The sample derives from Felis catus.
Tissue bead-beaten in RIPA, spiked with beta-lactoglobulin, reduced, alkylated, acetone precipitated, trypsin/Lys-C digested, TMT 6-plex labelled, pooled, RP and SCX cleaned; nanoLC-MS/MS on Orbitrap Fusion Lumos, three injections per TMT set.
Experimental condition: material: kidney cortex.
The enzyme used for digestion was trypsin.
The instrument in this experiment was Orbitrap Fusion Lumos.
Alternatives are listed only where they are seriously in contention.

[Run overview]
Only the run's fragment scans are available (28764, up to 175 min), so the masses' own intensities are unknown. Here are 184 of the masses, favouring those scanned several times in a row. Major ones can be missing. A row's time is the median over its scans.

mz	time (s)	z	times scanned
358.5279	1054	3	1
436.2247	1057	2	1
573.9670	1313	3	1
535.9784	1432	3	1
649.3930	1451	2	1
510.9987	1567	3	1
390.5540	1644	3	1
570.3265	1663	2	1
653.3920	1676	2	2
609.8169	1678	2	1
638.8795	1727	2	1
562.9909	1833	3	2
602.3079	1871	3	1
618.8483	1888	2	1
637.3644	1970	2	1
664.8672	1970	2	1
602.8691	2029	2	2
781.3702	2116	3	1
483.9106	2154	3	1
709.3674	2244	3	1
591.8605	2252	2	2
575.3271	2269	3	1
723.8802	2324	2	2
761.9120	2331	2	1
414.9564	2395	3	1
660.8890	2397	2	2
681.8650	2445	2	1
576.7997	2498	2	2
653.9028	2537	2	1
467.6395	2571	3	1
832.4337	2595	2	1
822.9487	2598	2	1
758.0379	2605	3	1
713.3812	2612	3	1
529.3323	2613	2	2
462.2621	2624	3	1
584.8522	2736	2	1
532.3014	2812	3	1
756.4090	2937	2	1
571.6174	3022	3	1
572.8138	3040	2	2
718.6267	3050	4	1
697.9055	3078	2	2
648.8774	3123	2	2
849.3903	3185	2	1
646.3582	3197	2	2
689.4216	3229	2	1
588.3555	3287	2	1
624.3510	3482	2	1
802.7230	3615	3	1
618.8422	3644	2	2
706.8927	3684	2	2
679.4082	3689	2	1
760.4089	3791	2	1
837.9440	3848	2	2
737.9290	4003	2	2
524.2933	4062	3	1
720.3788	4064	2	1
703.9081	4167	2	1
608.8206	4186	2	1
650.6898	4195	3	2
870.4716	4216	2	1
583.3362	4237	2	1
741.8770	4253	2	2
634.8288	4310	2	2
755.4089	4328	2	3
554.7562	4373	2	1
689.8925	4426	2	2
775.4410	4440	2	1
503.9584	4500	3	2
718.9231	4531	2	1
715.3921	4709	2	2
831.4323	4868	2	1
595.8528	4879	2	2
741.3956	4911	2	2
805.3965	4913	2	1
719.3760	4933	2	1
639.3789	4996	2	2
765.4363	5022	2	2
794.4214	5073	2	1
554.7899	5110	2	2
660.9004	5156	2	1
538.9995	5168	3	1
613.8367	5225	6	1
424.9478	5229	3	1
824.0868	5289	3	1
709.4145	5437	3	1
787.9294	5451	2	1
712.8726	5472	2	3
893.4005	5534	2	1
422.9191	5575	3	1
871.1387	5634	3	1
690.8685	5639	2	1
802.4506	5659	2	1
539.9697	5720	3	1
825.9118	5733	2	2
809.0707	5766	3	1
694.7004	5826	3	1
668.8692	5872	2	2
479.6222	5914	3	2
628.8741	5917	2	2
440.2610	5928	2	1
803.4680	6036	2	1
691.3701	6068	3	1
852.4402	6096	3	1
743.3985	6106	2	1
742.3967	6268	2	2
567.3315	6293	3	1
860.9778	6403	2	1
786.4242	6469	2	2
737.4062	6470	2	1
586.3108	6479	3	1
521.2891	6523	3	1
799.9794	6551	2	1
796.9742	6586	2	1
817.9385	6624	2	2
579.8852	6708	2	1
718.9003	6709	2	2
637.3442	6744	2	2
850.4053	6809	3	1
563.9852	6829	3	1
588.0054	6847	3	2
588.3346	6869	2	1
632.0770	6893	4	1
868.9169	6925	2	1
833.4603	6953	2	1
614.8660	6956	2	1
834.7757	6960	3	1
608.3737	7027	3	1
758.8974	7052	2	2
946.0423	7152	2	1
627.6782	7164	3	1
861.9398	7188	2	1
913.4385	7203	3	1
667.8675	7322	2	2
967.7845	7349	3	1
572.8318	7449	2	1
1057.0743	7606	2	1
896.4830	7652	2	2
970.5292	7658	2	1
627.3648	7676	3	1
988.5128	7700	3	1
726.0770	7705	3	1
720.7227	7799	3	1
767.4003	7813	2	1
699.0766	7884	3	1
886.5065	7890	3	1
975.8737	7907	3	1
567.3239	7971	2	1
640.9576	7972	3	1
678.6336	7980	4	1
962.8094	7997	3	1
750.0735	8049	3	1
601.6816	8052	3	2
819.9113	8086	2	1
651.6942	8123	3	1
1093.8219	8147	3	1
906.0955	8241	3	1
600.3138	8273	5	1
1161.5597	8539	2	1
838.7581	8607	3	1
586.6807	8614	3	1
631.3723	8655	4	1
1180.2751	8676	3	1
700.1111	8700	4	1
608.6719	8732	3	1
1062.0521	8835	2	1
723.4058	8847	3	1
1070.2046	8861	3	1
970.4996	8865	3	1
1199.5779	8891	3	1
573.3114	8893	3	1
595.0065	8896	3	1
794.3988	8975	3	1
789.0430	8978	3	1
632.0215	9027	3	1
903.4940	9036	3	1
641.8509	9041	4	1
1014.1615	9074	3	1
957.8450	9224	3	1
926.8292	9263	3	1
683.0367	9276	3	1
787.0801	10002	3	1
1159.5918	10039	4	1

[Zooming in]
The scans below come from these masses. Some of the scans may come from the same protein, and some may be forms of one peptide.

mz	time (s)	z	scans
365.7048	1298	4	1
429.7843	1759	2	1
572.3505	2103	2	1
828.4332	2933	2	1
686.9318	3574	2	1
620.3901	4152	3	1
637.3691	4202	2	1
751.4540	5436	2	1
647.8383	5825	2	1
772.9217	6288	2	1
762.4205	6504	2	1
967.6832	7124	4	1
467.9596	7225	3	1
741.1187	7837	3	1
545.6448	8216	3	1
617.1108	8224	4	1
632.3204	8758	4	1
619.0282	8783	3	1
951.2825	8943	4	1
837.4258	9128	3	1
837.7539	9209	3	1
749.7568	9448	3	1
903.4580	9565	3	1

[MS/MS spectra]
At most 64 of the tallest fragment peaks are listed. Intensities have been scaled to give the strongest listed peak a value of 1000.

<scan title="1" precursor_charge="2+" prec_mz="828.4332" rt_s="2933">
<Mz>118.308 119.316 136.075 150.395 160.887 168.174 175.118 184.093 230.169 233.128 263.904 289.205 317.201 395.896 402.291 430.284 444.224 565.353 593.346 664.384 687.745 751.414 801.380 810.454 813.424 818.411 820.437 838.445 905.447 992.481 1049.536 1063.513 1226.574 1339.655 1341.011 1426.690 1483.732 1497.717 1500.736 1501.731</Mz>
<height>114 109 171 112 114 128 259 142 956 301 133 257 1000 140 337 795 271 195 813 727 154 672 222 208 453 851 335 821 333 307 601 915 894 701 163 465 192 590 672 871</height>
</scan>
What it could be:
- (+229.16)-SLYASSPGGPYATR, probability 99%
Source protein: Vimentin (VIM, A0ABI7YXG4)
Identified fragments: 317.201: b1 | 230.169: intact tag | 1063.513: y11 | 1226.574: y12 | 818.411: y8 | 838.445: b6 | 593.346: b3 | 430.284: b2 | 664.384: b4 | 1339.655: y13 | 751.414: b5 | 1049.536: b9 | 402.291: a2 | 820.437: b6-H2O | 905.447: y9 | 992.481: y10 | 444.224: y9-H2O 2+ | 175.118: y1 | 289.205: a1 | 801.380: y8-NH3 | 810.454: a6 | 565.353: a3 | 136.075: imm. Y

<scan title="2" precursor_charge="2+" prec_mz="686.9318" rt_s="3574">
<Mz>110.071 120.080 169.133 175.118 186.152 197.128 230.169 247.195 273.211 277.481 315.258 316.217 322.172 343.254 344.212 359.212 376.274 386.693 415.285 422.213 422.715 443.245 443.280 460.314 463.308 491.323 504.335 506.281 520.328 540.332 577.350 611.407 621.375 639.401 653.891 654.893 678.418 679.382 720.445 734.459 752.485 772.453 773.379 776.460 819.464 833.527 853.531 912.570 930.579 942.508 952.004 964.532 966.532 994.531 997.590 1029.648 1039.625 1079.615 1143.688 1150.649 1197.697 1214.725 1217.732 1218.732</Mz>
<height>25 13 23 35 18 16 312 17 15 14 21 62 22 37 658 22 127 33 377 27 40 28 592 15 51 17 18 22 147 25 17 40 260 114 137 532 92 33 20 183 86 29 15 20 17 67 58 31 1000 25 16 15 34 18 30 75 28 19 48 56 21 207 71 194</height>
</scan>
What it could be:
- (+229.16)-NVPVITGSK(+229.16), probability 99%
Source protein: Prohibitin (PHB, A8WA76)
Identified fragments: 930.579: y7 | 344.212: b1 | 443.280: b2 | 415.285: a2 | 230.169: intact tag | 621.375: y4 | 734.459: y5 | 520.328: y3 | 376.274: y1 | 639.401: b4 | 678.418: precursor-NH3 2+ | 752.485: b5 | 1029.648: y8 | 833.527: y6 | 316.217: a1 | 853.531: b6 | 463.308: y2 | 611.407: a4 | 912.570: y7-H2O | 997.590: b8 | 540.332: b3 | 169.133: int VP-CO | 197.128: int VP

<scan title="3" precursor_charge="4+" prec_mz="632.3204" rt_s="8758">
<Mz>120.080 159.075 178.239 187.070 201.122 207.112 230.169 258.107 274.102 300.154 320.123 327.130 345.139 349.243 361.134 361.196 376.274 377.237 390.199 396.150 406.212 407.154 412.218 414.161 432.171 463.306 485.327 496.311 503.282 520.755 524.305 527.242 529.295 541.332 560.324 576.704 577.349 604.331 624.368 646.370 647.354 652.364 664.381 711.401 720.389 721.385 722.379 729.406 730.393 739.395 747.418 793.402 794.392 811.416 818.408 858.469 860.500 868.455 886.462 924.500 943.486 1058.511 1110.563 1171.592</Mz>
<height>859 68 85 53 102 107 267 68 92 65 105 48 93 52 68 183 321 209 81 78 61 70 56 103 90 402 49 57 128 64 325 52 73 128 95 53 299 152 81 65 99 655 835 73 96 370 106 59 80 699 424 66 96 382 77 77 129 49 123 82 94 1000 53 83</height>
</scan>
What it could be:
- (+229.16)-FFQSFGDLSSADAIM(+15.99)SNSK(+229.16), probability 99%
Source protein: a variant or close relative of Hemoglobin subunit beta-A/B (HBB, P07412)
Identified fragments: 1058.511: b7 | 120.080: imm. F | 664.381: y4 | 739.395: b4 | 652.364: b3 | 747.418: y5-CH4SO | 463.306: y2 | 811.416: y5 | 721.385: b4-H2O | 524.305: b2 | 376.274: y1 | 577.349: y3 | 230.169: intact tag | 377.237: b1 | 860.500: y6-CH4SO | 886.462: b5 | 320.123: int FGD | 201.122: int LS | 647.354: y4-NH3 | 794.392: y5-NH3 | 560.324: y3-NH3 | 943.486: b6 | 345.139: int SADA | 274.102: int SAD | 1171.592: b8 | 924.500: y6 | 624.368: a3 | 858.469: a5 | 711.401: a4 | 407.154: int SFGD | 258.107: int ADA | 159.075: int SA | 361.134: int SSAD | 793.402: y5-H2O | 646.370: y4-H2O | 300.154: int DAI | 406.212: y5 2+ | 496.311: a2 | 1110.563: y8 | 187.070: int AD | 349.243: a1 | 868.455: b5-H2O

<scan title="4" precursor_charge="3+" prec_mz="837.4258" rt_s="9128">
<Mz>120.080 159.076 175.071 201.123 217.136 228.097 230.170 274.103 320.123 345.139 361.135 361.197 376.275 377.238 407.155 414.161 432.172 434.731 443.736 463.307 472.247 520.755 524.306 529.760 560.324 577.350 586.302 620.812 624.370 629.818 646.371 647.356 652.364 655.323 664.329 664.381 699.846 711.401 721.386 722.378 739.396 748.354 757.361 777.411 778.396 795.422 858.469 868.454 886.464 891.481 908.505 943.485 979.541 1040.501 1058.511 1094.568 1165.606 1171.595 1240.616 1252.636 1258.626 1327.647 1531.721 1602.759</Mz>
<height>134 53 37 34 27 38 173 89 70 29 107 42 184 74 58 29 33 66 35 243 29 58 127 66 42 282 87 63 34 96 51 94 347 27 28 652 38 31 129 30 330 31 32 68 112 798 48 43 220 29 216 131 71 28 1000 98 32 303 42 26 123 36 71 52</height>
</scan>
Against scan 3, this peptide measures about 16.00 Da lighter. Recurring here: that scan's b5, b6, b7, b8, y1, y2, y3 and y4. Shifted by that mass: scan 3's y5 to 795.422, y6 to 908.505, y8 to 1094.568.
What it could be:
- (+229.16)-FFQSFGDLSSADAIMSNSK(+229.16), probability 99%
Source protein: a variant or close relative of Hemoglobin subunit beta-A/B (HBB, P07412)
Identified fragments: 1058.511: b7 | 795.422: y5 | 664.381: y4 | 652.364: b3 | 739.396: b4 | 1171.595: b8 | 577.350: y3 | 463.307: y2 | 886.464: b5 | 908.505: y6 | 376.275: y1 | 230.170: intact tag | 120.080: imm. F | 943.485: b6 | 721.386: b4-H2O | 524.306: b2 | 1258.626: b9 | 778.396: y5-NH3 | 361.135: int SSAD | 1094.568: y8 | 647.356: y4-NH3 | 274.103: int SAD | 377.238: b1 | 979.541: y7 | 1531.721: b12 | 320.123: int FGD | 777.411: y5-H2O | 407.155: int SFGD | 159.076: int SA | 1602.759: b13 | 646.371: y4-H2O | 858.469: a5 | 868.454: b5-H2O | 1240.616: b9-H2O | 560.324: y3-NH3 | 175.071: int SS | 1327.647: b10-H2O | 201.123: int LS | 624.370: a3 | 1165.606: y9 | 711.401: a4 | 891.481: y6-NH3 | 345.139: int SADA | 1040.501: b7-H2O | 1252.636: y10

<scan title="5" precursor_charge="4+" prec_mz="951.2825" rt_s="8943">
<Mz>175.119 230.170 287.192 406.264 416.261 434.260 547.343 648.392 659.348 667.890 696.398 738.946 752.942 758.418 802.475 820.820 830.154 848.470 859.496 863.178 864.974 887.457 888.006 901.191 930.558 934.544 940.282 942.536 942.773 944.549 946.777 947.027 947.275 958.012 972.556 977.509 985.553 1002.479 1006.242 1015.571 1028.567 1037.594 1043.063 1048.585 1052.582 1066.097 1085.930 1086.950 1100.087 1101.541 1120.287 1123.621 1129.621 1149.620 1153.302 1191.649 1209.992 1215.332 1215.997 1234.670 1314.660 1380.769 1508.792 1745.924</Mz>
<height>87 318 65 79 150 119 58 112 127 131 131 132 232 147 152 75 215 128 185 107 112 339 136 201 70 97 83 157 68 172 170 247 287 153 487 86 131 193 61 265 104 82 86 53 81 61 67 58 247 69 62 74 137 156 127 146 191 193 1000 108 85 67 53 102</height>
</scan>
What it could be:
- (+229.16)-GFLTAEEK(+229.16)GLVNGLWGK(+229.16)VNVDEVGGEALGR, probability 99%
Source protein: Hemoglobin subunit beta-A/B (HBB, P07412) (or a close relative)
Identified fragments: 972.556: b21 3+ | 887.457: y9 | 230.170: intact tag | 947.275: precursor-NH3 4+ isotope | 1015.571: b22 3+ | 1100.087: y19 2+ | 947.027: precursor-NH3 4+ | 752.942: b10 2+ | 830.154: b17 3+ | 901.191: b19 3+ | 1002.479: y10 | 1209.992: b29 3+ | 859.496: b12 2+ | 944.549: b14 2+ | 946.777: precursor-H2O 4+ | 942.536: y23 3+ | 1149.620: y20 2+ | 958.012: y16 2+ | 802.475: b11 2+ | 416.261: y4 | 758.418: y8 | 1129.621: b26 3+ | 888.006: b13 2+ | 696.398: b9 2+ | 985.553: y24 3+ | 667.890: b8 2+ | 848.470: b6 | 1153.302: b27 3+ | 659.348: y7 | 434.260: b2 | 648.392: b4 | 864.974: y15 2+ | 1234.670: y22 2+ | 863.178: b18 3+ | 1028.567: y25 3+ | 175.119: y1 | 1043.063: y18 2+ | 977.509: b7 | 1314.660: y13 | 1037.594: b15 2+ | 406.264: a2 | 1123.621: y28 3+ | 1085.930: y27 3+ | 287.192: b1 | 1066.097: b16 2+ | 547.343: b3 | 1048.585: b23 3+

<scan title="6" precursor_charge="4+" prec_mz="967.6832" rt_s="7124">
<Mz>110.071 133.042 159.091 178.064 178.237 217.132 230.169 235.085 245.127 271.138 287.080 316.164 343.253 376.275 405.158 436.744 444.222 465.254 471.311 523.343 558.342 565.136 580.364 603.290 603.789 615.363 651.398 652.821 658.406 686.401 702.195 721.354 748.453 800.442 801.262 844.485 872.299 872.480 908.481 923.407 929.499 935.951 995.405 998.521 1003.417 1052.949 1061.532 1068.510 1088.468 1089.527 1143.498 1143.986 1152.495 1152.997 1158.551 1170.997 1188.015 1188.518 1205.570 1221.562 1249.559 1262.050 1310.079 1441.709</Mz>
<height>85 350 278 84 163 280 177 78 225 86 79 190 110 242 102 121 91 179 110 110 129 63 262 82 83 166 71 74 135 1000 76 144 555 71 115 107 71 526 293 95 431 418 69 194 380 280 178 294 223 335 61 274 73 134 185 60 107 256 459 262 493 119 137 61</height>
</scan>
What it could be:
- (+229.16)-LQSGAWGC(+57.02)C(+57.02)PFAQAVC(+57.02)C(+57.02)EDHVHC(+57.02)C(+57.02)PAGFK(+229.16), probability 99%
Source protein: G-protein coupled receptors family 2 profile 1 domain-containing protein (GRN, A0ABI7ZKN1)
Identified fragments: 686.401: b5 | 748.453: y5 | 872.480: b6 | 1249.559: b9 | 1205.570: y8 | 929.499: b7 | 1003.417: y14 2+ | 133.042: imm. C(cam) | 1089.527: b8 | 1068.510: y7 | 908.481: y6 | 217.132: int PF-CO | 1052.949: y15 2+ | 159.091: imm. W | 1143.986: y17-NH3 2+ | 580.364: y3 | 1221.562: a9 | 1188.518: y18 2+ isotope | 376.275: y1 | 245.127: int PF | 1088.468: y16 2+ | 316.164: int PFA | 1061.532: a8 | 230.169: intact tag | 615.363: b4 | 721.354: y10 2+ | 1310.079: y20 2+ | 658.406: a5 | 1152.997: y17 2+ isotope | 558.342: b3 | 471.311: b2 | 523.343: y2 | 343.253: b1 | 1188.015: y18 2+ | 844.485: a6 | 405.158: int C(+57.02)PF | 923.407: y13 2+ | 444.222: int PFAQ | 271.138: int AQA | 110.071: imm. H | 603.789: y8 2+ isotope | 603.290: y8 2+ | 652.821: y9 2+ | 1152.495: y17 2+ | 651.398: y4 | 565.136: int C(+57.02)C(+57.02)ED | 1143.498: y17-H2O 2+ | 1441.709: y10

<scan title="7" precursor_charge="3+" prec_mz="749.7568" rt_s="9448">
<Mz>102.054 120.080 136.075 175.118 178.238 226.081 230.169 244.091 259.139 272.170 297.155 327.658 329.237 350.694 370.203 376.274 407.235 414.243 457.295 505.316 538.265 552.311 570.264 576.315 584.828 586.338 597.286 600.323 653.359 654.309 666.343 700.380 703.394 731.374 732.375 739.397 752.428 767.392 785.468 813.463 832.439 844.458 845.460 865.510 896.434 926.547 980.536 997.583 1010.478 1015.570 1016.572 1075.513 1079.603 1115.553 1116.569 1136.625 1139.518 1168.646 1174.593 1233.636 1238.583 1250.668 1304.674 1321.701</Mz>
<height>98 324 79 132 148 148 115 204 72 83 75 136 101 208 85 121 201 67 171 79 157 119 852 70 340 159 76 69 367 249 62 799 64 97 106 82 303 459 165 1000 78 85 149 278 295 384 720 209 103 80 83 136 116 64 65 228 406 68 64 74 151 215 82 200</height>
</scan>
What it could be:
- (+229.16)-VQENLLANGVDLVTYITR, probability 99%
Source protein: V-type proton ATPase subunit C (ATP6V1C1, A0ABI7Y5Y2)
Identified fragments: 813.463: b5 | 700.380: b4 | 980.536: y8 | 926.547: b6 | 653.359: y5 | 752.428: y6 | 865.510: y7 | 1136.625: y10 | 1250.668: y11 | 997.583: b7 | 244.091: int EN | 1321.701: y12 | 457.295: b2 | 785.468: a5 | 586.338: b3 | 226.081: int EN-H2O | 175.118: y1 | 552.311: y4 | 1079.603: y9 | 230.169: intact tag | 329.237: b1 | 102.054: imm. E | 1304.674: y12-NH3 | 136.075: imm. Y | 1233.636: y11-NH3 | 259.139: y2-NH3 | 1168.646: b9
Likely also present: (+229.16)-ELDSGLAESVSTLIWAAPR (3+), giving 272.170: y2 | 414.243: y4 | 600.323: y5 | 731.374: b5 | 844.458: b6

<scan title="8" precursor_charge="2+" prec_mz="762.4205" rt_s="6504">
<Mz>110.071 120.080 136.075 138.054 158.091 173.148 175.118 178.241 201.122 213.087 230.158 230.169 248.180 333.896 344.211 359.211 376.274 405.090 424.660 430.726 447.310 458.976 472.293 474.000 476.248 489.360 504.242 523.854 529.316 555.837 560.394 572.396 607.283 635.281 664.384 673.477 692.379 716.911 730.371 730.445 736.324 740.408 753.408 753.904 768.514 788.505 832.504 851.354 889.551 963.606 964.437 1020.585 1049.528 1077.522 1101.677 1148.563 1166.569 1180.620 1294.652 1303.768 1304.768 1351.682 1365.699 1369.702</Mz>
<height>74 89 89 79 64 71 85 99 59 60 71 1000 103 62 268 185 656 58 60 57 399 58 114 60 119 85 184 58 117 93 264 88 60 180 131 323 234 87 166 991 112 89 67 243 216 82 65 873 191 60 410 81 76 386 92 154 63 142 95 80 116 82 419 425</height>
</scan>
What it could be:
- (+229.16)-NC(+57.02)MTDLLAK(+229.16), probability 99%
Source protein: Receptor expression-enhancing protein (REEP5, A0ABI7Z3W8)
Identified fragments: 230.169: intact tag | 851.354: b5 | 376.274: y1 | 964.437: b6 | 447.310: y2 | 1077.522: b7 | 673.477: y4 | 344.211: b1 | 560.394: y3 | 753.904: precursor-NH3 2+ | 889.551: y6 | 504.242: b2 | 635.281: b3 | 1148.563: b8 | 1180.620: y8 | 476.248: a2 | 736.324: b4 | 788.505: y5 | 1020.585: y7 | 1049.528: a7 | 753.408: precursor-H2O 2+ | 607.283: a3

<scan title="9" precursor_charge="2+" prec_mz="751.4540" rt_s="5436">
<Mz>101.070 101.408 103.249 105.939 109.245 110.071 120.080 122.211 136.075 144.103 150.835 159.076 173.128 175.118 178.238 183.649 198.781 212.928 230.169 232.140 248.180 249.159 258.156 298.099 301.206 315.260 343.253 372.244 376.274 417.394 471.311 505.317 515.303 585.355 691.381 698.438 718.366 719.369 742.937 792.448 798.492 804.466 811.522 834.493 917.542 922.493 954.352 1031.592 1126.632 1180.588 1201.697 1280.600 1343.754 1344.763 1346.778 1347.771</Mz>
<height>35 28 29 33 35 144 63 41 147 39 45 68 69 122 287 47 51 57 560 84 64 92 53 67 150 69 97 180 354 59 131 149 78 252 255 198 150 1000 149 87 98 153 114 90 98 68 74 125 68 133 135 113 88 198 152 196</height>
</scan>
What it could be:
- (+229.16)-AAVNLLGEEK(+229.16), probability 99%
Source protein: Receptor expression-enhancing protein (REEP5, A0ABI7Z3W8)
Identified fragments: 230.169: intact tag | 376.274: y1 | 691.381: y4 | 585.355: b4 | 698.438: b5 | 372.244: b2 | 804.466: y5 | 301.206: b1 | 505.317: y2 | 742.937: precursor-NH3 2+ | 1201.697: y9 | 471.311: b3 | 1031.592: y7 | 811.522: b6 | 917.542: y6 | 1126.632: b9

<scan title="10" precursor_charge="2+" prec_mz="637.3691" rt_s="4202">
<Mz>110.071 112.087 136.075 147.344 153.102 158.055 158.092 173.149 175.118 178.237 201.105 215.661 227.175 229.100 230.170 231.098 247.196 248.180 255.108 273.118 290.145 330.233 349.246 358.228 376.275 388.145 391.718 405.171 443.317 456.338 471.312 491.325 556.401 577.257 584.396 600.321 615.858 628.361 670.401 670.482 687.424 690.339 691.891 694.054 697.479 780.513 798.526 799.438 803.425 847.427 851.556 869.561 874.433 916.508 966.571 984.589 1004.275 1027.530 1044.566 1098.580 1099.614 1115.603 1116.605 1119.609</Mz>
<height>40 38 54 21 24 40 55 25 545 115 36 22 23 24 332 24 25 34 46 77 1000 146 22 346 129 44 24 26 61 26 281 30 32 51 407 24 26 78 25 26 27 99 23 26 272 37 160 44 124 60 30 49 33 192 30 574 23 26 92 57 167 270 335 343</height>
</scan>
What it could be:
- (+229.16)-QLLLTADDR, probability 99%
Source protein: Fructose-bisphosphate aldolase (ALDOA, A0ABI7ZTN8)
Identified fragments: 290.145: y2 | 984.589: b7 | 175.118: y1 | 584.396: b3 | 358.228: b1 | 230.170: intact tag | 471.312: b2 | 697.479: b4 | 916.508: y8 | 1099.614: b8 | 798.526: b5 | 330.233: a1 | 803.425: y7 | 690.339: y6 | 628.361: precursor-H2O 2+ | 273.118: y2-NH3 | 443.317: a2 | 158.092: y1-NH3 | 577.257: y5 | 869.561: b6 | 388.145: y3-NH3 | 112.087: imm. R-NH3 | 780.513: b5-H2O | 556.401: a3 | 966.571: b7-H2O | 851.556: b6-H2O | 405.171: y3 | 227.175: int LL

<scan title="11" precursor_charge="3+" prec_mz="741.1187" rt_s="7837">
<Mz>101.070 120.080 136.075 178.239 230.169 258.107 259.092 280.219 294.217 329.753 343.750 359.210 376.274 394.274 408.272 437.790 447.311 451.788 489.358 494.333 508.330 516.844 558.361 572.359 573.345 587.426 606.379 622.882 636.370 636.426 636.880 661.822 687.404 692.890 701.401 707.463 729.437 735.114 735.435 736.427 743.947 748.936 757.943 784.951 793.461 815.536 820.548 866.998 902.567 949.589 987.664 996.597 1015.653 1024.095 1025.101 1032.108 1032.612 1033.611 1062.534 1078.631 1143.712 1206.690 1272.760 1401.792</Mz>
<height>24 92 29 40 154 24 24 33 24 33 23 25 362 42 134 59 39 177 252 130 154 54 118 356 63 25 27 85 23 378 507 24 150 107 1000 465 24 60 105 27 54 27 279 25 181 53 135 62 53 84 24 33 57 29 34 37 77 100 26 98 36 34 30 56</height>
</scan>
What it could be:
- (+229.16)-K(+229.16)VESLQEEIAFLK(+229.16), probability 99%
Source protein: Vimentin (VIM, A0ABI7YXG4)
Identified fragments: 701.401: b8 2+ | 636.880: b7 2+ | 707.463: y4 | 636.426: y3 | 376.274: y1 | 572.359: b6 2+ | 757.943: b9 2+ | 489.358: y2 | 793.461: b10 2+ | 451.788: b4 2+ | 508.330: b5 2+ | 230.169: intact tag | 820.548: y5 | 408.272: b3 2+ | 692.890: b8-NH3 2+ | 735.435: precursor-NH3 3+ | 1078.631: y7 | 120.080: imm. F | 949.589: y6 | 866.998: b11 2+ | 735.114: precursor-H2O 3+ | 1015.653: b5 | 1401.792: b8 | 815.536: b3 | 902.567: b4 | 1143.712: b6 | 1206.690: y8 | 1272.760: b7 | 748.936: b9-H2O 2+ | 784.951: b10-NH3 2+ | 587.426: b1 | 294.217: b1 2+ | 987.664: a5 | 258.107: int QE | 259.092: int EE | 101.070: imm. Q | 343.750: b2 2+

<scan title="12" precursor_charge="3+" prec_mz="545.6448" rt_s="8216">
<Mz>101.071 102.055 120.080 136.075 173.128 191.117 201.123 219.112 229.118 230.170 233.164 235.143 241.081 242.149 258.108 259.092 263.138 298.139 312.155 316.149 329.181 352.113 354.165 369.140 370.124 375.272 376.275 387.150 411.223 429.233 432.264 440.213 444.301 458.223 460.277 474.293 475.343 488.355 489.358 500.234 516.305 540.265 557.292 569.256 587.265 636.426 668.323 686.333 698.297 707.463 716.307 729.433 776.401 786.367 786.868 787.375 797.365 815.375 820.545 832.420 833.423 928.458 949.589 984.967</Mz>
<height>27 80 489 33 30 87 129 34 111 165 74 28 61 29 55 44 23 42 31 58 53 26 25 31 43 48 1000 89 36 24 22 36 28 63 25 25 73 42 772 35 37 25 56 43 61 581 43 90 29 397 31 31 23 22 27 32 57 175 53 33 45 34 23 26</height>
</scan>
Compared with scan 11, this peptide measures about 586.42 Da lighter. Shared peaks include scan 11's y1, y2, y3, y4, y5 and y6. Moved by the same mass: scan 11's b3 to 229.118 (b2 here), b4 to 316.149 (b3 here), b5 to 429.233 (b4 here), b6 to 557.292 (b5 here), b7 to 686.333 (b6 here).
What it could be:
- VESLQEEIAFLK(+229.16), probability 99%
Source protein: Vimentin (VIM, A0ABI7YXG4)
Identified fragments: 376.275: y1 | 489.358: y2 | 636.426: y3 | 120.080: imm. F | 707.463: y4 | 815.375: b7 | 230.170: intact tag | 201.123: a2 | 229.118: b2 | 686.333: b6 | 387.150: int QEE | 191.117: int AF-CO | 102.055: imm. E | 458.223: int ESLQ | 241.081: int EE-H2O | 316.149: b3 | 797.365: b7-H2O | 557.292: b5 | 258.108: int QE | 820.545: y5 | 329.181: int SLQ | 259.092: int EE | 668.323: b6-H2O | 298.139: b3-H2O | 411.223: b4-H2O | 500.234: int LQEE | 219.112: int AF | 928.458: b8 | 787.375: a7 | 369.140: int QEE-H2O | 242.149: int LQ | 101.071: imm. Q | 540.265: b5-NH3 | 429.233: b4 | 949.589: y6

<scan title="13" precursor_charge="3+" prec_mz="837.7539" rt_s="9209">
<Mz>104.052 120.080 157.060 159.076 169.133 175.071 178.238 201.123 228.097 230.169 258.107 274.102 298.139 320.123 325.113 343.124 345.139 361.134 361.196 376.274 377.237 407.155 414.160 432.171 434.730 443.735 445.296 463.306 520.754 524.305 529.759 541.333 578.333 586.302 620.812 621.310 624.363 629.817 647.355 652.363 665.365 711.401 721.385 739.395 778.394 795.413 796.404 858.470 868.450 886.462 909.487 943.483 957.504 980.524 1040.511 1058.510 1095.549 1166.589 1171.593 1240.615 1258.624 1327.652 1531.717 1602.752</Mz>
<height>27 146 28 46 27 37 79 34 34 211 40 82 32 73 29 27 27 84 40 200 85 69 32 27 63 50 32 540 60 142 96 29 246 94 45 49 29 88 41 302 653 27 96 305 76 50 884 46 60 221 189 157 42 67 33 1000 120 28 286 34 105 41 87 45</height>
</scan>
Compared with scan 4, the neutral mass is about 0.98 Da heavier. The peaks in common include that scan's b6, b7, b8, b9, b12, b13, y1 and y2. Shifted by that mass: scan 4's y3 to 578.333, y4 to 665.365, y5 to 796.404, y6 to 909.487, y7 to 980.524.
What it could be:
- (+229.16)-FFQSFGDLSSADAIMSN(+0.98)SK(+229.16), probability 99%
Source protein: a variant or close relative of Hemoglobin subunit beta-A/B (HBB, P07412)
Identified fragments: 1058.510: b7 | 796.404: y5 | 665.365: y4 | 463.306: y2 | 739.395: b4 | 652.363: b3 | 1171.593: b8 | 578.333: y3 | 886.462: b5 | 230.169: intact tag | 376.274: y1 | 909.487: y6 | 943.483: b6 | 120.080: imm. F | 524.305: b2 | 1095.549: y8 | 1258.624: b9 | 721.385: b4-H2O | 1531.717: b12 | 377.237: b1 | 361.134: int SSAD | 274.102: int SAD | 778.394: y5-H2O | 320.123: int FGD | 407.155: int SFGD | 980.524: y7 | 868.450: b5-H2O | 858.470: a5 | 159.076: int SA | 1602.752: b13 | 1327.652: b10-H2O | 647.355: y4-H2O | 258.107: int ADA | 175.071: int SS | 201.123: int LS | 1240.615: b9-H2O | 445.296: y2-H2O | 624.363: a3 | 1166.589: y9 | 157.060: int SS-H2O | 104.052: imm. M | 345.139: int SADA | 711.401: a4

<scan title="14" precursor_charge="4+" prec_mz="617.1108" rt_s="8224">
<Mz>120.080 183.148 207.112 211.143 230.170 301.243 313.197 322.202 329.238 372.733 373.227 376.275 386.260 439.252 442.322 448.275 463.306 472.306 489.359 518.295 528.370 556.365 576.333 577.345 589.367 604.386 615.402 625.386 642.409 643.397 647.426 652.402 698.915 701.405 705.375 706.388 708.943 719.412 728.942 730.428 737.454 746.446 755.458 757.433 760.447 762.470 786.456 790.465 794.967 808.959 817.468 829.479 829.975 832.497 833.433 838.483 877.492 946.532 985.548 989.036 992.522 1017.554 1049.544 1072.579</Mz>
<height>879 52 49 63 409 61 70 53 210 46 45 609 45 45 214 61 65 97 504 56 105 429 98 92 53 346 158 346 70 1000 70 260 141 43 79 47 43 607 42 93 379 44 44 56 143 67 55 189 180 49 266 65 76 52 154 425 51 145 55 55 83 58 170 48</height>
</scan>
What it could be:
- (+229.16)-VLNSFSDGLK(+229.16)NIDDLK(+229.16), probability 99%
Source protein: Hemoglobin subunit beta-A/B (HBB, P07412) (or a close relative)
Identified fragments: 643.397: b4 | 120.080: imm. F | 376.275: y1 | 719.412: y4 | 489.359: y2 | 556.365: b3 | 838.483: y11 2+ | 230.170: intact tag | 737.454: y9 2+ | 625.386: b4-H2O | 604.386: y3 | 817.468: b11 2+ | 652.402: y7 2+ | 442.322: b2 | 329.238: b1 | 790.465: b5 | 794.967: y10 2+ | 1049.544: b8 | 615.402: a4 | 946.532: y6 | 760.447: b10 2+ | 528.370: a3 | 472.306: int K(+229.16)N | 992.522: b7 | 829.975: y11-NH3 2+ | 642.409: int GLK(+229.16)N | 762.470: a5 | 829.479: y11-H2O 2+ | 301.243: a1 | 989.036: b14 2+ | 786.456: y10-NH3 2+ | 832.497: y5 | 877.492: b6 | 808.959: b11-NH3 2+ | 701.405: y4-H2O | 708.943: y8 2+ | 728.942: y9-NH3 2+

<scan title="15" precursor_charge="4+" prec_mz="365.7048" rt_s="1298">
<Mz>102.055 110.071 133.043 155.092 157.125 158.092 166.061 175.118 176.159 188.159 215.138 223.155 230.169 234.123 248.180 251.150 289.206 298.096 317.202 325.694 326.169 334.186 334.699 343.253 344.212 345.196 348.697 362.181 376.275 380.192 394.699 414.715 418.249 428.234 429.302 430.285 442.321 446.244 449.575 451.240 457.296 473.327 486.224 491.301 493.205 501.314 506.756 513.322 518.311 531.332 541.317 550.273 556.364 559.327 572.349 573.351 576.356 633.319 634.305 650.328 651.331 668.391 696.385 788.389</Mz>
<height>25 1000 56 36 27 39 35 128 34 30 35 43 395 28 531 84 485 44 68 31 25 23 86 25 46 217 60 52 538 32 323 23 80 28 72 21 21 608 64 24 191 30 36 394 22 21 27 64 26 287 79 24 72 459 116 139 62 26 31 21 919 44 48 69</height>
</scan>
What it could be:
- (+229.16)-LSELHC(+57.02)DK(+229.16), probability 99%
Source protein: Hemoglobin subunit beta-A/B (HBB, P07412) (or a close relative)
Identified fragments: 110.071: imm. H | 651.331: y3 | 376.275: y1 | 559.327: b3 | 230.169: intact tag | 491.301: y2 | 394.699: y4 2+ | 531.332: a3 | 251.150: int LH | 541.317: b3-H2O | 788.389: y4 | 133.043: imm. C(cam) | 362.181: int ELH-H2O | 298.096: int HC(+57.02) | 223.155: int LH-CO | 380.192: int ELH | 634.305: y3-NH3 | 506.756: y6-H2O 2+ | 633.319: y3-H2O | 102.055: imm. E | 326.169: y3 2+ | 343.253: b1 | 451.240: y5 2+ | 550.273: y7-H2O 2+ | 430.285: b2

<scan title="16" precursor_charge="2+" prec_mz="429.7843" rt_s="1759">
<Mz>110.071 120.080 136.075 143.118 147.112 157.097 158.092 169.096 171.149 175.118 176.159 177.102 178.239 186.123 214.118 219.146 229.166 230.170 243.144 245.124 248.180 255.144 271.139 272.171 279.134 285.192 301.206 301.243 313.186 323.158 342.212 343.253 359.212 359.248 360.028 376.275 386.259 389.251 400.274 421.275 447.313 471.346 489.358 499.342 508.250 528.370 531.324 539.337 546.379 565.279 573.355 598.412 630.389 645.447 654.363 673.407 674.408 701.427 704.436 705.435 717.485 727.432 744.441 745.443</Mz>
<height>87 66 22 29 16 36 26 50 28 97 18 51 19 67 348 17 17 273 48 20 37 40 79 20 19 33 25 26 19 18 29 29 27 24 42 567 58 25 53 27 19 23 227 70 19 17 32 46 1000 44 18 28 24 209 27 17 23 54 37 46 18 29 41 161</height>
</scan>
What it could be:
- GGVVGIK(+229.16), probability 90%
Source protein: Fructose-bisphosphate aldolase (ALDOA, A0ABI7ZTN8)
Identified fragments: 546.379: y3 | 376.275: y1 | 214.118: b3 | 230.170: intact tag | 489.358: y2 | 645.447: y4 | 186.123: a3 | 157.097: int GV | 285.192: a4 | 359.248: y1-NH3 | 471.346: y2-H2O | 313.186: b4 | 528.370: y3-H2O

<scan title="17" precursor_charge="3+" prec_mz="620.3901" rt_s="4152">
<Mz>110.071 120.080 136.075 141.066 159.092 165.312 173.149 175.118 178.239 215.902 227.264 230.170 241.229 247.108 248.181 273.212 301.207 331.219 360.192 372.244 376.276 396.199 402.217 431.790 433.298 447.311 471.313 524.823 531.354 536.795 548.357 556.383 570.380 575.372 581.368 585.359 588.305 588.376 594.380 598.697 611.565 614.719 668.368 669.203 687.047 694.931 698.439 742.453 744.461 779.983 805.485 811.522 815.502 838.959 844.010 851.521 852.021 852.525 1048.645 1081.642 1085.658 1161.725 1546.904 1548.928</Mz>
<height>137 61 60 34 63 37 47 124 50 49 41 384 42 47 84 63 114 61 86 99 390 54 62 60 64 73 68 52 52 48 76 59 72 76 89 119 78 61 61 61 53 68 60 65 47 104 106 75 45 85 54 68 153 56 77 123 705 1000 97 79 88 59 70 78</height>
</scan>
Against scan 9, this peptide measures about 357.26 Da heavier. Shared peaks include scan 9's b1, b2, b3, b4, b5, b6 and y1. Moved by the same mass: that scan's y4 to 1048.645 (y5 here), y5 to 1161.725 (y6 here).
What it could be:
- (+229.16)-AAVNLLGEEK(+229.16)K(+229.16), probability 99%
Source protein: Receptor expression-enhancing protein (REEP5, A0ABI7Z3W8)
Identified fragments: 376.276: y1 | 230.170: intact tag | 851.521: b7-NH3 | 585.359: b4 | 301.207: b1 | 698.439: b5 | 694.931: y8 2+ | 372.244: b2 | 1048.645: y5 | 581.368: y6 2+ | 779.983: y10 2+ | 742.453: b10 2+ | 471.313: b3 | 614.719: precursor-NH3 3+ | 811.522: b6 | 273.212: a1 | 431.790: y3 2+ | 1161.725: y6 | 524.823: y5 2+ | 744.461: y9 2+

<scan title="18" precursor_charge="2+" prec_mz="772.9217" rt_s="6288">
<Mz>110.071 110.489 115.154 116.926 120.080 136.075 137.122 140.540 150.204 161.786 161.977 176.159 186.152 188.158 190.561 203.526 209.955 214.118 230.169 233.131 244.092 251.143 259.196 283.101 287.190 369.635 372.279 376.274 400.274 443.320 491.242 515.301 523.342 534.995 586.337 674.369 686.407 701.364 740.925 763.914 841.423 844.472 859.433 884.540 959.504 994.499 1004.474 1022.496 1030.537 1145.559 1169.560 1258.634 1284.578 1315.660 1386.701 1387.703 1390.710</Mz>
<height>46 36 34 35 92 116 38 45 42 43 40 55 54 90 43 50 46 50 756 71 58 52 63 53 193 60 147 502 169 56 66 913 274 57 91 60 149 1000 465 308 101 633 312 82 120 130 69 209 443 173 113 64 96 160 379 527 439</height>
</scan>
What it could be:
- (+229.16)-GLDADASYFK(+229.16), probability 99%
Source protein: Dehydrogenase/reductase 7 (DHRS7, A0ABI7ZD10)
Identified fragments: 701.364: b5 | 515.301: b3 | 230.169: intact tag | 844.472: y5 | 376.274: y1 | 1030.537: y7 | 859.433: b7 | 763.914: precursor-H2O 2+ | 523.342: y2 | 1022.496: b8 | 287.190: b1 | 1145.559: y8 | 400.274: b2 | 686.407: y3 | 372.279: a2 | 994.499: a8 | 959.504: y6 | 136.075: imm. Y | 1169.560: b9 | 841.423: b7-H2O | 120.080: imm. F | 586.337: b4 | 259.196: a1

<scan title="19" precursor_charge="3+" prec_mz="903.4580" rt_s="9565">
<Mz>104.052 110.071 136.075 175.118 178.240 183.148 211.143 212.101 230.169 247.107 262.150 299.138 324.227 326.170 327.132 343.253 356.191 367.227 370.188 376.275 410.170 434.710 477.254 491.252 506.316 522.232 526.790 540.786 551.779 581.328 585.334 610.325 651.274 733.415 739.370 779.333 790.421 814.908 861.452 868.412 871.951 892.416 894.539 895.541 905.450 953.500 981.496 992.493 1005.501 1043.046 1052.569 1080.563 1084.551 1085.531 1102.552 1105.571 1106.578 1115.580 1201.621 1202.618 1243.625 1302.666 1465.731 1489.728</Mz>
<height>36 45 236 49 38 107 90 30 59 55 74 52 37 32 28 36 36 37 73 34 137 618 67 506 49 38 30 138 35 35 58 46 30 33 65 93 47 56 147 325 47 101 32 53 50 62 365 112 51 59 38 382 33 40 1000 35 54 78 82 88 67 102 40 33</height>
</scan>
What it could be:
- (+229.16)-HGWEELVYYTVPLIQEMESR, probability 99%
Source protein: NIPSNAP domain-containing protein (NIPSNAP2, A0ABI7XNY6)
Identified fragments: 1102.552: y9 | 434.710: b5 2+ | 491.252: b6 2+ | 1080.563: b7 | 981.496: b6 | 868.412: b5 | 136.075: imm. Y | 540.786: b7 2+ | 183.148: int PL-CO | 1302.666: y11 | 892.416: y7 | 779.333: y6 | 211.143: int PL | 1202.618: y10 isotope | 1201.621: y10 | 262.150: y2 | 370.188: b4 2+ | 1243.625: b8 | 739.370: b4 | 953.500: a6 | 230.169: intact tag | 814.908: y13 2+ | 299.138: int YY-CO | 1005.501: y8 | 175.118: y1 | 610.325: b3 | 110.071: imm. H | 1085.531: y9-NH3 | 1465.731: y12 | 522.232: y4 | 1052.569: a7 | 324.227: int PLI | 367.227: b1 | 104.052: imm. M | 551.779: y9 2+ | 581.328: int PLIQE | 1084.551: y9-H2O | 1489.728: b10-H2O | 651.274: y5 | 327.132: int YY

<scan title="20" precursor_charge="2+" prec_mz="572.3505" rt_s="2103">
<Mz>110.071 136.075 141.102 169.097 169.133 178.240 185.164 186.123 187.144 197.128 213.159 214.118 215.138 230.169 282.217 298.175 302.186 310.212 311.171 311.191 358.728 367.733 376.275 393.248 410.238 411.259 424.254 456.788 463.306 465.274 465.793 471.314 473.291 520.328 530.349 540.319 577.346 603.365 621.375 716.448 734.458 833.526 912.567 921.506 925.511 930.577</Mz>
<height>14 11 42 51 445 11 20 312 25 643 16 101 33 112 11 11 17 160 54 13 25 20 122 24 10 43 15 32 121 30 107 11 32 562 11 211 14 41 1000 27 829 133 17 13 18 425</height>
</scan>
Against scan 2, this peptide measures about 229.16 Da lighter. Recurring here: that scan's y1, y2, y3, y4, y5, y6 and y7. Shifted by that mass: that scan's b2 to 214.118, b3 to 311.171, b4 to 410.238.
What it could be:
- NVPVITGSK(+229.16), probability 99%
Source protein: Prohibitin (PHB, A8WA76)
Identified fragments: 621.375: y4 | 734.458: y5 | 197.128: int VP | 520.328: y3 | 169.133: int VP-CO | 930.577: y7 | 186.123: a2 | 310.212: int PVI | 833.526: y6 | 376.275: y1 | 463.306: y2 | 230.169: intact tag | 465.793: y7 2+ | 214.118: b2 | 311.171: b3 | 411.259: int PVIT | 603.365: y4-H2O | 215.138: int IT | 456.788: y7-H2O 2+ | 716.448: y5-H2O | 187.144: int IT-CO | 358.728: y5-H2O 2+ | 367.733: y5 2+ | 185.164: int VI-CO | 912.567: y7-H2O | 302.186: y4-H2O 2+ | 213.159: int VI | 311.191: y4 2+ | 410.238: b4

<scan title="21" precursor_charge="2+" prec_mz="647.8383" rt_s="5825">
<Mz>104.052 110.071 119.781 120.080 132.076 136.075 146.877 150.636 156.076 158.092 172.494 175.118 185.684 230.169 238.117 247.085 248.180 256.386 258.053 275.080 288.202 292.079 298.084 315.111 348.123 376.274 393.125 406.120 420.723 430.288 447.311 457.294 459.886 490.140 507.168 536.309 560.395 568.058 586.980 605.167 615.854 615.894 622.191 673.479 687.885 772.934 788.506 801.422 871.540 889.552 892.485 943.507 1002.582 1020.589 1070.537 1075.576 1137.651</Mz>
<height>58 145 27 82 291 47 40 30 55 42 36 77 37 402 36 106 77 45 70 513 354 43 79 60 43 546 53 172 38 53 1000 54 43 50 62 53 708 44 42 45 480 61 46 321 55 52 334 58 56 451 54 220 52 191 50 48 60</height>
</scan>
Compared with scan 8, the neutral mass is about 229.16 Da lighter. Shared peaks include scan 8's y1, y2, y3, y4, y5, y6 and y7. Moved by the same mass: scan 8's b2 to 275.080, b3 to 406.120, b4 to 507.168, b5 to 622.191.
What it could be:
- NC(+57.02)MTDLLAK(+229.16), probability 99%
Source protein: Receptor expression-enhancing protein (REEP5, A0ABI7Z3W8)
Identified fragments: 447.311: y2 | 560.395: y3 | 376.274: y1 | 275.080: b2 | 889.552: y6 | 230.169: intact tag | 788.506: y5 | 673.479: y4 | 1020.589: y7 | 406.120: b3 | 247.085: a2 | 258.053: b2-NH3 | 507.168: b4 | 104.052: imm. M | 871.540: y6-H2O | 393.125: int C(+57.02)MT | 430.288: y2-NH3 | 1002.582: y7-H2O | 490.140: b4-NH3 | 622.191: b5 | 605.167: b5-NH3 | 292.079: int C(+57.02)M | 348.123: int MTD

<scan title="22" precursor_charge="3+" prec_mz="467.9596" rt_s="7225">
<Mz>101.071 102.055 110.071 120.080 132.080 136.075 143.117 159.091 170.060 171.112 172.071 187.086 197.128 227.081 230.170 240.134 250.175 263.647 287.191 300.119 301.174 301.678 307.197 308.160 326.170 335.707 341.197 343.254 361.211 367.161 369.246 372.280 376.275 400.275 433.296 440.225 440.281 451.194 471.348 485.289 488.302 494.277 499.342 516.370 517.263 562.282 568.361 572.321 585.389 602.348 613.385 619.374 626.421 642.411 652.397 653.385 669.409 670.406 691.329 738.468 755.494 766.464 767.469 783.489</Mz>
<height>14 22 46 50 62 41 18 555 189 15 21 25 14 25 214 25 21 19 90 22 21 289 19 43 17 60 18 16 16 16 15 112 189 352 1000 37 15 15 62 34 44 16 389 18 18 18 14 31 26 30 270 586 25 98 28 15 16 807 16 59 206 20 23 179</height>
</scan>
What it could be:
- (+229.16)-GLVNGLWGK(+229.16), probability 99%
Source protein: Hemoglobin subunit beta-A/B (HBB, P07412) (or a close relative)
Identified fragments: 433.296: y2 | 670.406: b5 | 619.374: y3 | 159.091: imm. W | 499.342: b3 | 400.275: b2 | 301.678: y3-NH3 2+ | 613.385: b4 | 230.170: intact tag | 755.494: a6 | 376.275: y1 | 783.489: b6 | 372.280: a2 | 642.411: a5 | 287.191: b1 | 471.348: a3 | 602.348: y3-NH3 | 652.397: b5-H2O | 585.389: a4 | 172.071: int NG | 766.464: b6-NH3 | 143.117: int GL-CO | 653.385: b5-NH3 | 171.112: int GL

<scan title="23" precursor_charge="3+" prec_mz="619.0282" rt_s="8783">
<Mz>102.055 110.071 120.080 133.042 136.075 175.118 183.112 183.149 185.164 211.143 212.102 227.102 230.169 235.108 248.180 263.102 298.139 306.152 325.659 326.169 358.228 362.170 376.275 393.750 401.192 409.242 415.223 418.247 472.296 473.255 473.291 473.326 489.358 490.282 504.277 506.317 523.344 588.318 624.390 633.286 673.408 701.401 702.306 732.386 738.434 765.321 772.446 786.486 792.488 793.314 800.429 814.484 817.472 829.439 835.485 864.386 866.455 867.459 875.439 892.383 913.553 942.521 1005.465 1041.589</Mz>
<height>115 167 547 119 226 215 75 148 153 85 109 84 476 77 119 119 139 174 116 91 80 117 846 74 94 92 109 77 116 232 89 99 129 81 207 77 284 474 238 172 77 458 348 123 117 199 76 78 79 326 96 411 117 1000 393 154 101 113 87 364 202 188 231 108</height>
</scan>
What it could be:
- DK(+229.16)DILVLPLDLTDR, probability 99%
Source protein: Dehydrogenase/reductase 7 (DHRS7, A0ABI7ZD10)
Identified fragments: 829.439: y7 | 230.169: intact tag | 588.318: b3 | 701.401: b4 | 814.484: b5 | 175.118: y1 | 504.277: y4 | 913.553: b6 | 942.521: y8 | 732.386: y6 | 415.223: y7 2+ | 1041.589: y9 | 326.169: int PLD | 473.291: b2 | 786.486: a5 | 673.408: a4

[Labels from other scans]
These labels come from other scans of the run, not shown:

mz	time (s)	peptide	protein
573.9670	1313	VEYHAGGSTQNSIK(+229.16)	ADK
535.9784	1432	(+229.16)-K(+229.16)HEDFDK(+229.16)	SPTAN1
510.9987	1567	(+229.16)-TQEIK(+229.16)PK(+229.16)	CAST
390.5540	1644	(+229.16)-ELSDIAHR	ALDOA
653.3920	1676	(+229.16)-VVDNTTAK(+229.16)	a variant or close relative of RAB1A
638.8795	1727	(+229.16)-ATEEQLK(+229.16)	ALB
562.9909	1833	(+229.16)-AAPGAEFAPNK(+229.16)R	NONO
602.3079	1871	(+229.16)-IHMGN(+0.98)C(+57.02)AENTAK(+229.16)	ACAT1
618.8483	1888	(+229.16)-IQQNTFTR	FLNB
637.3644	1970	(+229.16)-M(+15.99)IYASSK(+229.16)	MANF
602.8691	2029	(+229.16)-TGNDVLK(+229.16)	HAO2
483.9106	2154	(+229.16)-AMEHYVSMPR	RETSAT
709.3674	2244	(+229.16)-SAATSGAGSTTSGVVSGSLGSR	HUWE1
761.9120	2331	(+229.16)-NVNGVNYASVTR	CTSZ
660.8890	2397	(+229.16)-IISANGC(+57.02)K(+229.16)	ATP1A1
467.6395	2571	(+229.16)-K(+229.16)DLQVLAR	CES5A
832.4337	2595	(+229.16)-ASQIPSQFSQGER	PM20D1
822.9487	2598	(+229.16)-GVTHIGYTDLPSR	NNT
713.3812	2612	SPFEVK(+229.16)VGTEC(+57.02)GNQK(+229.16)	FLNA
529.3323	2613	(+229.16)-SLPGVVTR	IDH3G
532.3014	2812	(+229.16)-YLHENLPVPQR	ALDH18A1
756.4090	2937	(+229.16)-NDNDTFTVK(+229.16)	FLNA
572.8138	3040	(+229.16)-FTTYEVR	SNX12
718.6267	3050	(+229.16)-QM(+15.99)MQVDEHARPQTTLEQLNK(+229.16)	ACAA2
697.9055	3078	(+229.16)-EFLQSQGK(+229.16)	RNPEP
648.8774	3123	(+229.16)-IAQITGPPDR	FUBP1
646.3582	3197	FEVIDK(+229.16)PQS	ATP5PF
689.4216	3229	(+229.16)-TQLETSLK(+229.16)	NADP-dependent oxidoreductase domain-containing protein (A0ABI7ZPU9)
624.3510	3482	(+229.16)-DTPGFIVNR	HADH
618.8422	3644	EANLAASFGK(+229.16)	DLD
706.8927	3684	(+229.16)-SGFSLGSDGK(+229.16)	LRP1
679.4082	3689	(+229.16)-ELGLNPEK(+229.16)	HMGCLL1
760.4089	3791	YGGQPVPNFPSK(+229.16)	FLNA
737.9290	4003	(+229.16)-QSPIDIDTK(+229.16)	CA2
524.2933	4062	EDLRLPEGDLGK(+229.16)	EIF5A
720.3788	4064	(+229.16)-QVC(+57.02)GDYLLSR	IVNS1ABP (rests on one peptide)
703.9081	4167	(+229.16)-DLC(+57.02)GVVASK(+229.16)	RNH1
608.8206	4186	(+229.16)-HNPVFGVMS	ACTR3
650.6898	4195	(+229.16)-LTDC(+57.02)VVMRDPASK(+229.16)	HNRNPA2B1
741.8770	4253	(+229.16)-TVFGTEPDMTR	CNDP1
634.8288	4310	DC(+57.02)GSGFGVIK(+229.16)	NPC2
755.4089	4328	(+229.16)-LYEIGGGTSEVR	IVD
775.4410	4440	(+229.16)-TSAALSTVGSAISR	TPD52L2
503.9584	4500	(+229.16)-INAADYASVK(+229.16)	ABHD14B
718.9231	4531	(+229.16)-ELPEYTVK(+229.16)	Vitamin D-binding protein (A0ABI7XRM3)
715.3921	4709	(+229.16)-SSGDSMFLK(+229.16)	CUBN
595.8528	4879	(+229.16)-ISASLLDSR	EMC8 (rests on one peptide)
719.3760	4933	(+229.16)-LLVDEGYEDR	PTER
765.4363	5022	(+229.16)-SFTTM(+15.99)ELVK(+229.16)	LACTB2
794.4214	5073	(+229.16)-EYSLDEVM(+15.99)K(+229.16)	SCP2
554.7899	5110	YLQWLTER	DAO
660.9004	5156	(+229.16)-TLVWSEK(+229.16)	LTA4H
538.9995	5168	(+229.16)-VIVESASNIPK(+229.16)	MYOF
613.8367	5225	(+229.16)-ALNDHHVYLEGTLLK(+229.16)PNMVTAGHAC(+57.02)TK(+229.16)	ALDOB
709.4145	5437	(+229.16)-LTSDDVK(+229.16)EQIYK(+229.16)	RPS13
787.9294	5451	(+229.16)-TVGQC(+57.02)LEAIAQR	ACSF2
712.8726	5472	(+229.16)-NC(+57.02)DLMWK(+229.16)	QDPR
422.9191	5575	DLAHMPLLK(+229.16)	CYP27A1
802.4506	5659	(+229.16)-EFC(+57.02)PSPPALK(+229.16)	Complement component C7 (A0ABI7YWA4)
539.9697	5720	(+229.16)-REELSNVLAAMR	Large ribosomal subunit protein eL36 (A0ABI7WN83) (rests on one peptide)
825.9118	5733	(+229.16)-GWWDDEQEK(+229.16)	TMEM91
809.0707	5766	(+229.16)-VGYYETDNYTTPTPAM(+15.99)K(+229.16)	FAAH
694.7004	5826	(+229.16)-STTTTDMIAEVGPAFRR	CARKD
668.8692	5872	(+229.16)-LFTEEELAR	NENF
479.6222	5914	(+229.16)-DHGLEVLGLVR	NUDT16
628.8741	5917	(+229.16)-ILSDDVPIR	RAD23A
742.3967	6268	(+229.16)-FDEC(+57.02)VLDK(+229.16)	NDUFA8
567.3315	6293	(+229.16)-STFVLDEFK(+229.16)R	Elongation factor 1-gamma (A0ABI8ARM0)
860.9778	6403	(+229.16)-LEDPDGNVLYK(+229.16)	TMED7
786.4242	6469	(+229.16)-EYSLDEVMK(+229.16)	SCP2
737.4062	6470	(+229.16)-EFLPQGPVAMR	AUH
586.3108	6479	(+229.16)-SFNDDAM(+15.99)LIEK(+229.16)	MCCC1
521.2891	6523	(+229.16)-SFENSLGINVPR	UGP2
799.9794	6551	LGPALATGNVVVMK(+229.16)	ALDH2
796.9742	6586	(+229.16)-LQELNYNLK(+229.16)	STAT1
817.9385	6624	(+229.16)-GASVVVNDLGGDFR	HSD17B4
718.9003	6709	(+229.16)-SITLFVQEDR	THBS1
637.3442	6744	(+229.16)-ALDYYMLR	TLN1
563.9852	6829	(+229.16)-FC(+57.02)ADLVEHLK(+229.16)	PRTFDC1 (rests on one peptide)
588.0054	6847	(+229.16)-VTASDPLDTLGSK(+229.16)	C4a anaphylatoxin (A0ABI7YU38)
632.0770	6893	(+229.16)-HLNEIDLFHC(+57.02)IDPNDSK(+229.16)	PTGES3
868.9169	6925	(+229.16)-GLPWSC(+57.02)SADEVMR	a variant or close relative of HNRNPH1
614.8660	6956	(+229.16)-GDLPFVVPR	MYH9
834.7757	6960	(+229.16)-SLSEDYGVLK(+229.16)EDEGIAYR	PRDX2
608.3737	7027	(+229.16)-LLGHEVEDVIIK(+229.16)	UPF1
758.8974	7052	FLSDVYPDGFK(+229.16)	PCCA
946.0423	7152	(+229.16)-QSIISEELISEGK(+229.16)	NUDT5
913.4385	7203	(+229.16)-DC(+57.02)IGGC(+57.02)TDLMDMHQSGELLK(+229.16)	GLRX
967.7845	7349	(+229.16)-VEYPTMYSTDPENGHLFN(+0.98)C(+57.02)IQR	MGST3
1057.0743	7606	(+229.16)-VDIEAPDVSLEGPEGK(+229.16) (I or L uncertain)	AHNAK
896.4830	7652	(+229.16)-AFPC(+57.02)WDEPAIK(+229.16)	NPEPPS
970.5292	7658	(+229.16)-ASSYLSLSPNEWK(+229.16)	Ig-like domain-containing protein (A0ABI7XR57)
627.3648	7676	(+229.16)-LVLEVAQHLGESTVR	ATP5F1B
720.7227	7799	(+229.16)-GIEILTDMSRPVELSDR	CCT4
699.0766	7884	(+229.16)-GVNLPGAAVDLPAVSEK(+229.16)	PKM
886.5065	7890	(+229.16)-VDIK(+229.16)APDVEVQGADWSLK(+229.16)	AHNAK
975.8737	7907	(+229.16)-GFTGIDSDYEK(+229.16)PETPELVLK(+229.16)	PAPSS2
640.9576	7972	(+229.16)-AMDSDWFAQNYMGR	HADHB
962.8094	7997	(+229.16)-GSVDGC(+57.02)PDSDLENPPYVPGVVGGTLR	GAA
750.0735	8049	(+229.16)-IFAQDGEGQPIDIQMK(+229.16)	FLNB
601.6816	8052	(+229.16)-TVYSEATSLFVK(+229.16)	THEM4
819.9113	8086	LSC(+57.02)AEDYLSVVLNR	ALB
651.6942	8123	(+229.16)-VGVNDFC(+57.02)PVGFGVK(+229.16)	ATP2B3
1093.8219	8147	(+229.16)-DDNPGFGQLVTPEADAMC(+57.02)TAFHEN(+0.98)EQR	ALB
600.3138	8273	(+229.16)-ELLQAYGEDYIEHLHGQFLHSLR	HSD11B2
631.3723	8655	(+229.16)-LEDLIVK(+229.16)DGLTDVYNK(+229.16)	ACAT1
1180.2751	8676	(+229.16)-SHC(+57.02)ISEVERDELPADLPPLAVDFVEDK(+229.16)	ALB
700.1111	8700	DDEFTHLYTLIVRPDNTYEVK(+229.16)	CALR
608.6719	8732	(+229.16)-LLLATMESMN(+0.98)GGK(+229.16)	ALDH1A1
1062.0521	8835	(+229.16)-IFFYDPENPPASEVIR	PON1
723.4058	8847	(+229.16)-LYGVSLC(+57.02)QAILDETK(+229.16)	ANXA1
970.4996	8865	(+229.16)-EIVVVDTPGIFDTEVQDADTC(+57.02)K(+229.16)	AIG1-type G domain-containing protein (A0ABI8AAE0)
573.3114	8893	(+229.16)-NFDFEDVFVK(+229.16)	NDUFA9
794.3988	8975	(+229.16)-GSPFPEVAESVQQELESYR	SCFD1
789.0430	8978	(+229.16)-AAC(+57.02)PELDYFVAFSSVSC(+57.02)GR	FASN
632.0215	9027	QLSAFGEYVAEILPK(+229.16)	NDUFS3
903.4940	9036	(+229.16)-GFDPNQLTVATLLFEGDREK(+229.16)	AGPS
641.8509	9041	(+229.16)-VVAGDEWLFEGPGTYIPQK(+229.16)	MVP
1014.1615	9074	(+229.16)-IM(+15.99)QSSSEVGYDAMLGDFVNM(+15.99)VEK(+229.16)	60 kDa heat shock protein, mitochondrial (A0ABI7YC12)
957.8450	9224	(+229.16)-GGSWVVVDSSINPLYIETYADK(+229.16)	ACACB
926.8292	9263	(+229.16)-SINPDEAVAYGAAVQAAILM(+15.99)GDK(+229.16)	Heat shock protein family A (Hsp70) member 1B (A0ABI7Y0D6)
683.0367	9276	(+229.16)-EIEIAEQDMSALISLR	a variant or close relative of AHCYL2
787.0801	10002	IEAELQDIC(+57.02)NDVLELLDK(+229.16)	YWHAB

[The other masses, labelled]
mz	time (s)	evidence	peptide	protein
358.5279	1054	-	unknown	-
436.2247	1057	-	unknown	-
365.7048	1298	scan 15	(+229.16)-LSELHC(+57.02)DK(+229.16)	HBB (or a close relative)
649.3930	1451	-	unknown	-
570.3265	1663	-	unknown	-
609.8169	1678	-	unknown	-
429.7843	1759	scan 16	GGVVGIK(+229.16)	ALDOA
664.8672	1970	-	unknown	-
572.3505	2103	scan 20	NVPVITGSK(+229.16)	PHB
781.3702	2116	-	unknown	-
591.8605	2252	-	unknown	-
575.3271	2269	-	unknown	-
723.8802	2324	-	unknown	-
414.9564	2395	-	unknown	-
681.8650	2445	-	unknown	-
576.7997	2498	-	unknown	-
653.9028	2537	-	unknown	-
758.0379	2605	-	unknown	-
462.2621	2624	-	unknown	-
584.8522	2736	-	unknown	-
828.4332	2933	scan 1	(+229.16)-SLYASSPGGPYATR	VIM
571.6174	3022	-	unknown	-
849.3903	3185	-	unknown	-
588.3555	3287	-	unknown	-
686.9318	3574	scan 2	(+229.16)-NVPVITGSK(+229.16)	PHB
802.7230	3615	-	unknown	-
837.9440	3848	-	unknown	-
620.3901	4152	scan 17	(+229.16)-AAVNLLGEEK(+229.16)K(+229.16)	REEP5
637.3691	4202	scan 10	(+229.16)-QLLLTADDR	ALDOA
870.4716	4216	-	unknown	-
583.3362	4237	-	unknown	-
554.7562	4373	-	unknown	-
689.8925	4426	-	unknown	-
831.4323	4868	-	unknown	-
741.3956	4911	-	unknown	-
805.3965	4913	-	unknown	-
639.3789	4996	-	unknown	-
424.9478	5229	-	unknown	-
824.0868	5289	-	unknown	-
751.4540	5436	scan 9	(+229.16)-AAVNLLGEEK(+229.16)	REEP5
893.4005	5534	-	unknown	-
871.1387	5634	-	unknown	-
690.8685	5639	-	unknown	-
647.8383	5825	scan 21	NC(+57.02)MTDLLAK(+229.16)	REEP5
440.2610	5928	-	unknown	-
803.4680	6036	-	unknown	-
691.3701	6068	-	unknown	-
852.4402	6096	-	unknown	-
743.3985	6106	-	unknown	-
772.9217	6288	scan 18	(+229.16)-GLDADASYFK(+229.16)	DHRS7
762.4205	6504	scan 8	(+229.16)-NC(+57.02)MTDLLAK(+229.16)	REEP5
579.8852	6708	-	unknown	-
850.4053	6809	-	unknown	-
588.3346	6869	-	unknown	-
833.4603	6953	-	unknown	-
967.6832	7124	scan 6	(+229.16)-LQSGAWGC(+57.02)C(+57.02)PFAQAVC(+57.02)C(+57.02)EDHVHC(+57.02)C(+57.02)PAGFK(+229.16)	GRN
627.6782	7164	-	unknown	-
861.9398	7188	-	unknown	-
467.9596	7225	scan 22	(+229.16)-GLVNGLWGK(+229.16)	HBB (or a close relative)
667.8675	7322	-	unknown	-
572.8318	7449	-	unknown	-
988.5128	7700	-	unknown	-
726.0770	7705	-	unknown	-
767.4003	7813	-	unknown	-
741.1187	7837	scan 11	(+229.16)-K(+229.16)VESLQEEIAFLK(+229.16)	VIM
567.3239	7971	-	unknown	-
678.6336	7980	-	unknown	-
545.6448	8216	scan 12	VESLQEEIAFLK(+229.16)	VIM
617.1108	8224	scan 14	(+229.16)-VLNSFSDGLK(+229.16)NIDDLK(+229.16)	HBB (or a close relative)
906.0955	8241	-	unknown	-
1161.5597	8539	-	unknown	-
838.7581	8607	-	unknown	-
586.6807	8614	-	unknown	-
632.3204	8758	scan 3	(+229.16)-FFQSFGDLSSADAIM(+15.99)SNSK(+229.16)	a variant or close relative of HBB
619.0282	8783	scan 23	DK(+229.16)DILVLPLDLTDR	DHRS7
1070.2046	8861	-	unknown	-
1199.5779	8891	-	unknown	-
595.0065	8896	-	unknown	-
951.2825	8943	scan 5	(+229.16)-GFLTAEEK(+229.16)GLVNGLWGK(+229.16)VNVDEVGGEALGR	HBB (or a close relative)
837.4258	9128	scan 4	(+229.16)-FFQSFGDLSSADAIMSNSK(+229.16)	a variant or close relative of HBB
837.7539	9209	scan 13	(+229.16)-FFQSFGDLSSADAIMSN(+0.98)SK(+229.16)	a variant or close relative of HBB
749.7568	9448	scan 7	(+229.16)-VQENLLANGVDLVTYITR	ATP6V1C1
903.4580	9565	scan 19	(+229.16)-HGWEELVYYTVPLIQEMESR	NIPSNAP2
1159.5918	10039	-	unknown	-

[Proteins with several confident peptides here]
- Scans 1, 11 and 12: 3 peptides of Vimentin (VIM, A0ABI7YXG4). These scans cover residues 51-64 and 223-235 of its 466 residues.
- Scans 3, 4, 5, 13, 14, 15 and 22: 5 peptides of Hemoglobin subunit beta-A/B (HBB, P07412) or of its close relatives.
- Scans 8, 9, 17 and 21: 3 peptides of Receptor expression-enhancing protein (REEP5, A0ABI7Z3W8). These scans cover residues 17-25 and 177-187 of its 189 residues.
- Scans 10 and 16: 2 peptides of Fructose-bisphosphate aldolase (ALDOA, A0ABI7ZTN8). These scans cover residues 140-148 and 181-187 of its 443 residues.
- Scans 18 and 23: 2 peptides of Dehydrogenase/reductase 7 (DHRS7, A0ABI7ZD10). These scans cover residues 102-115 and 323-332 of its 339 residues.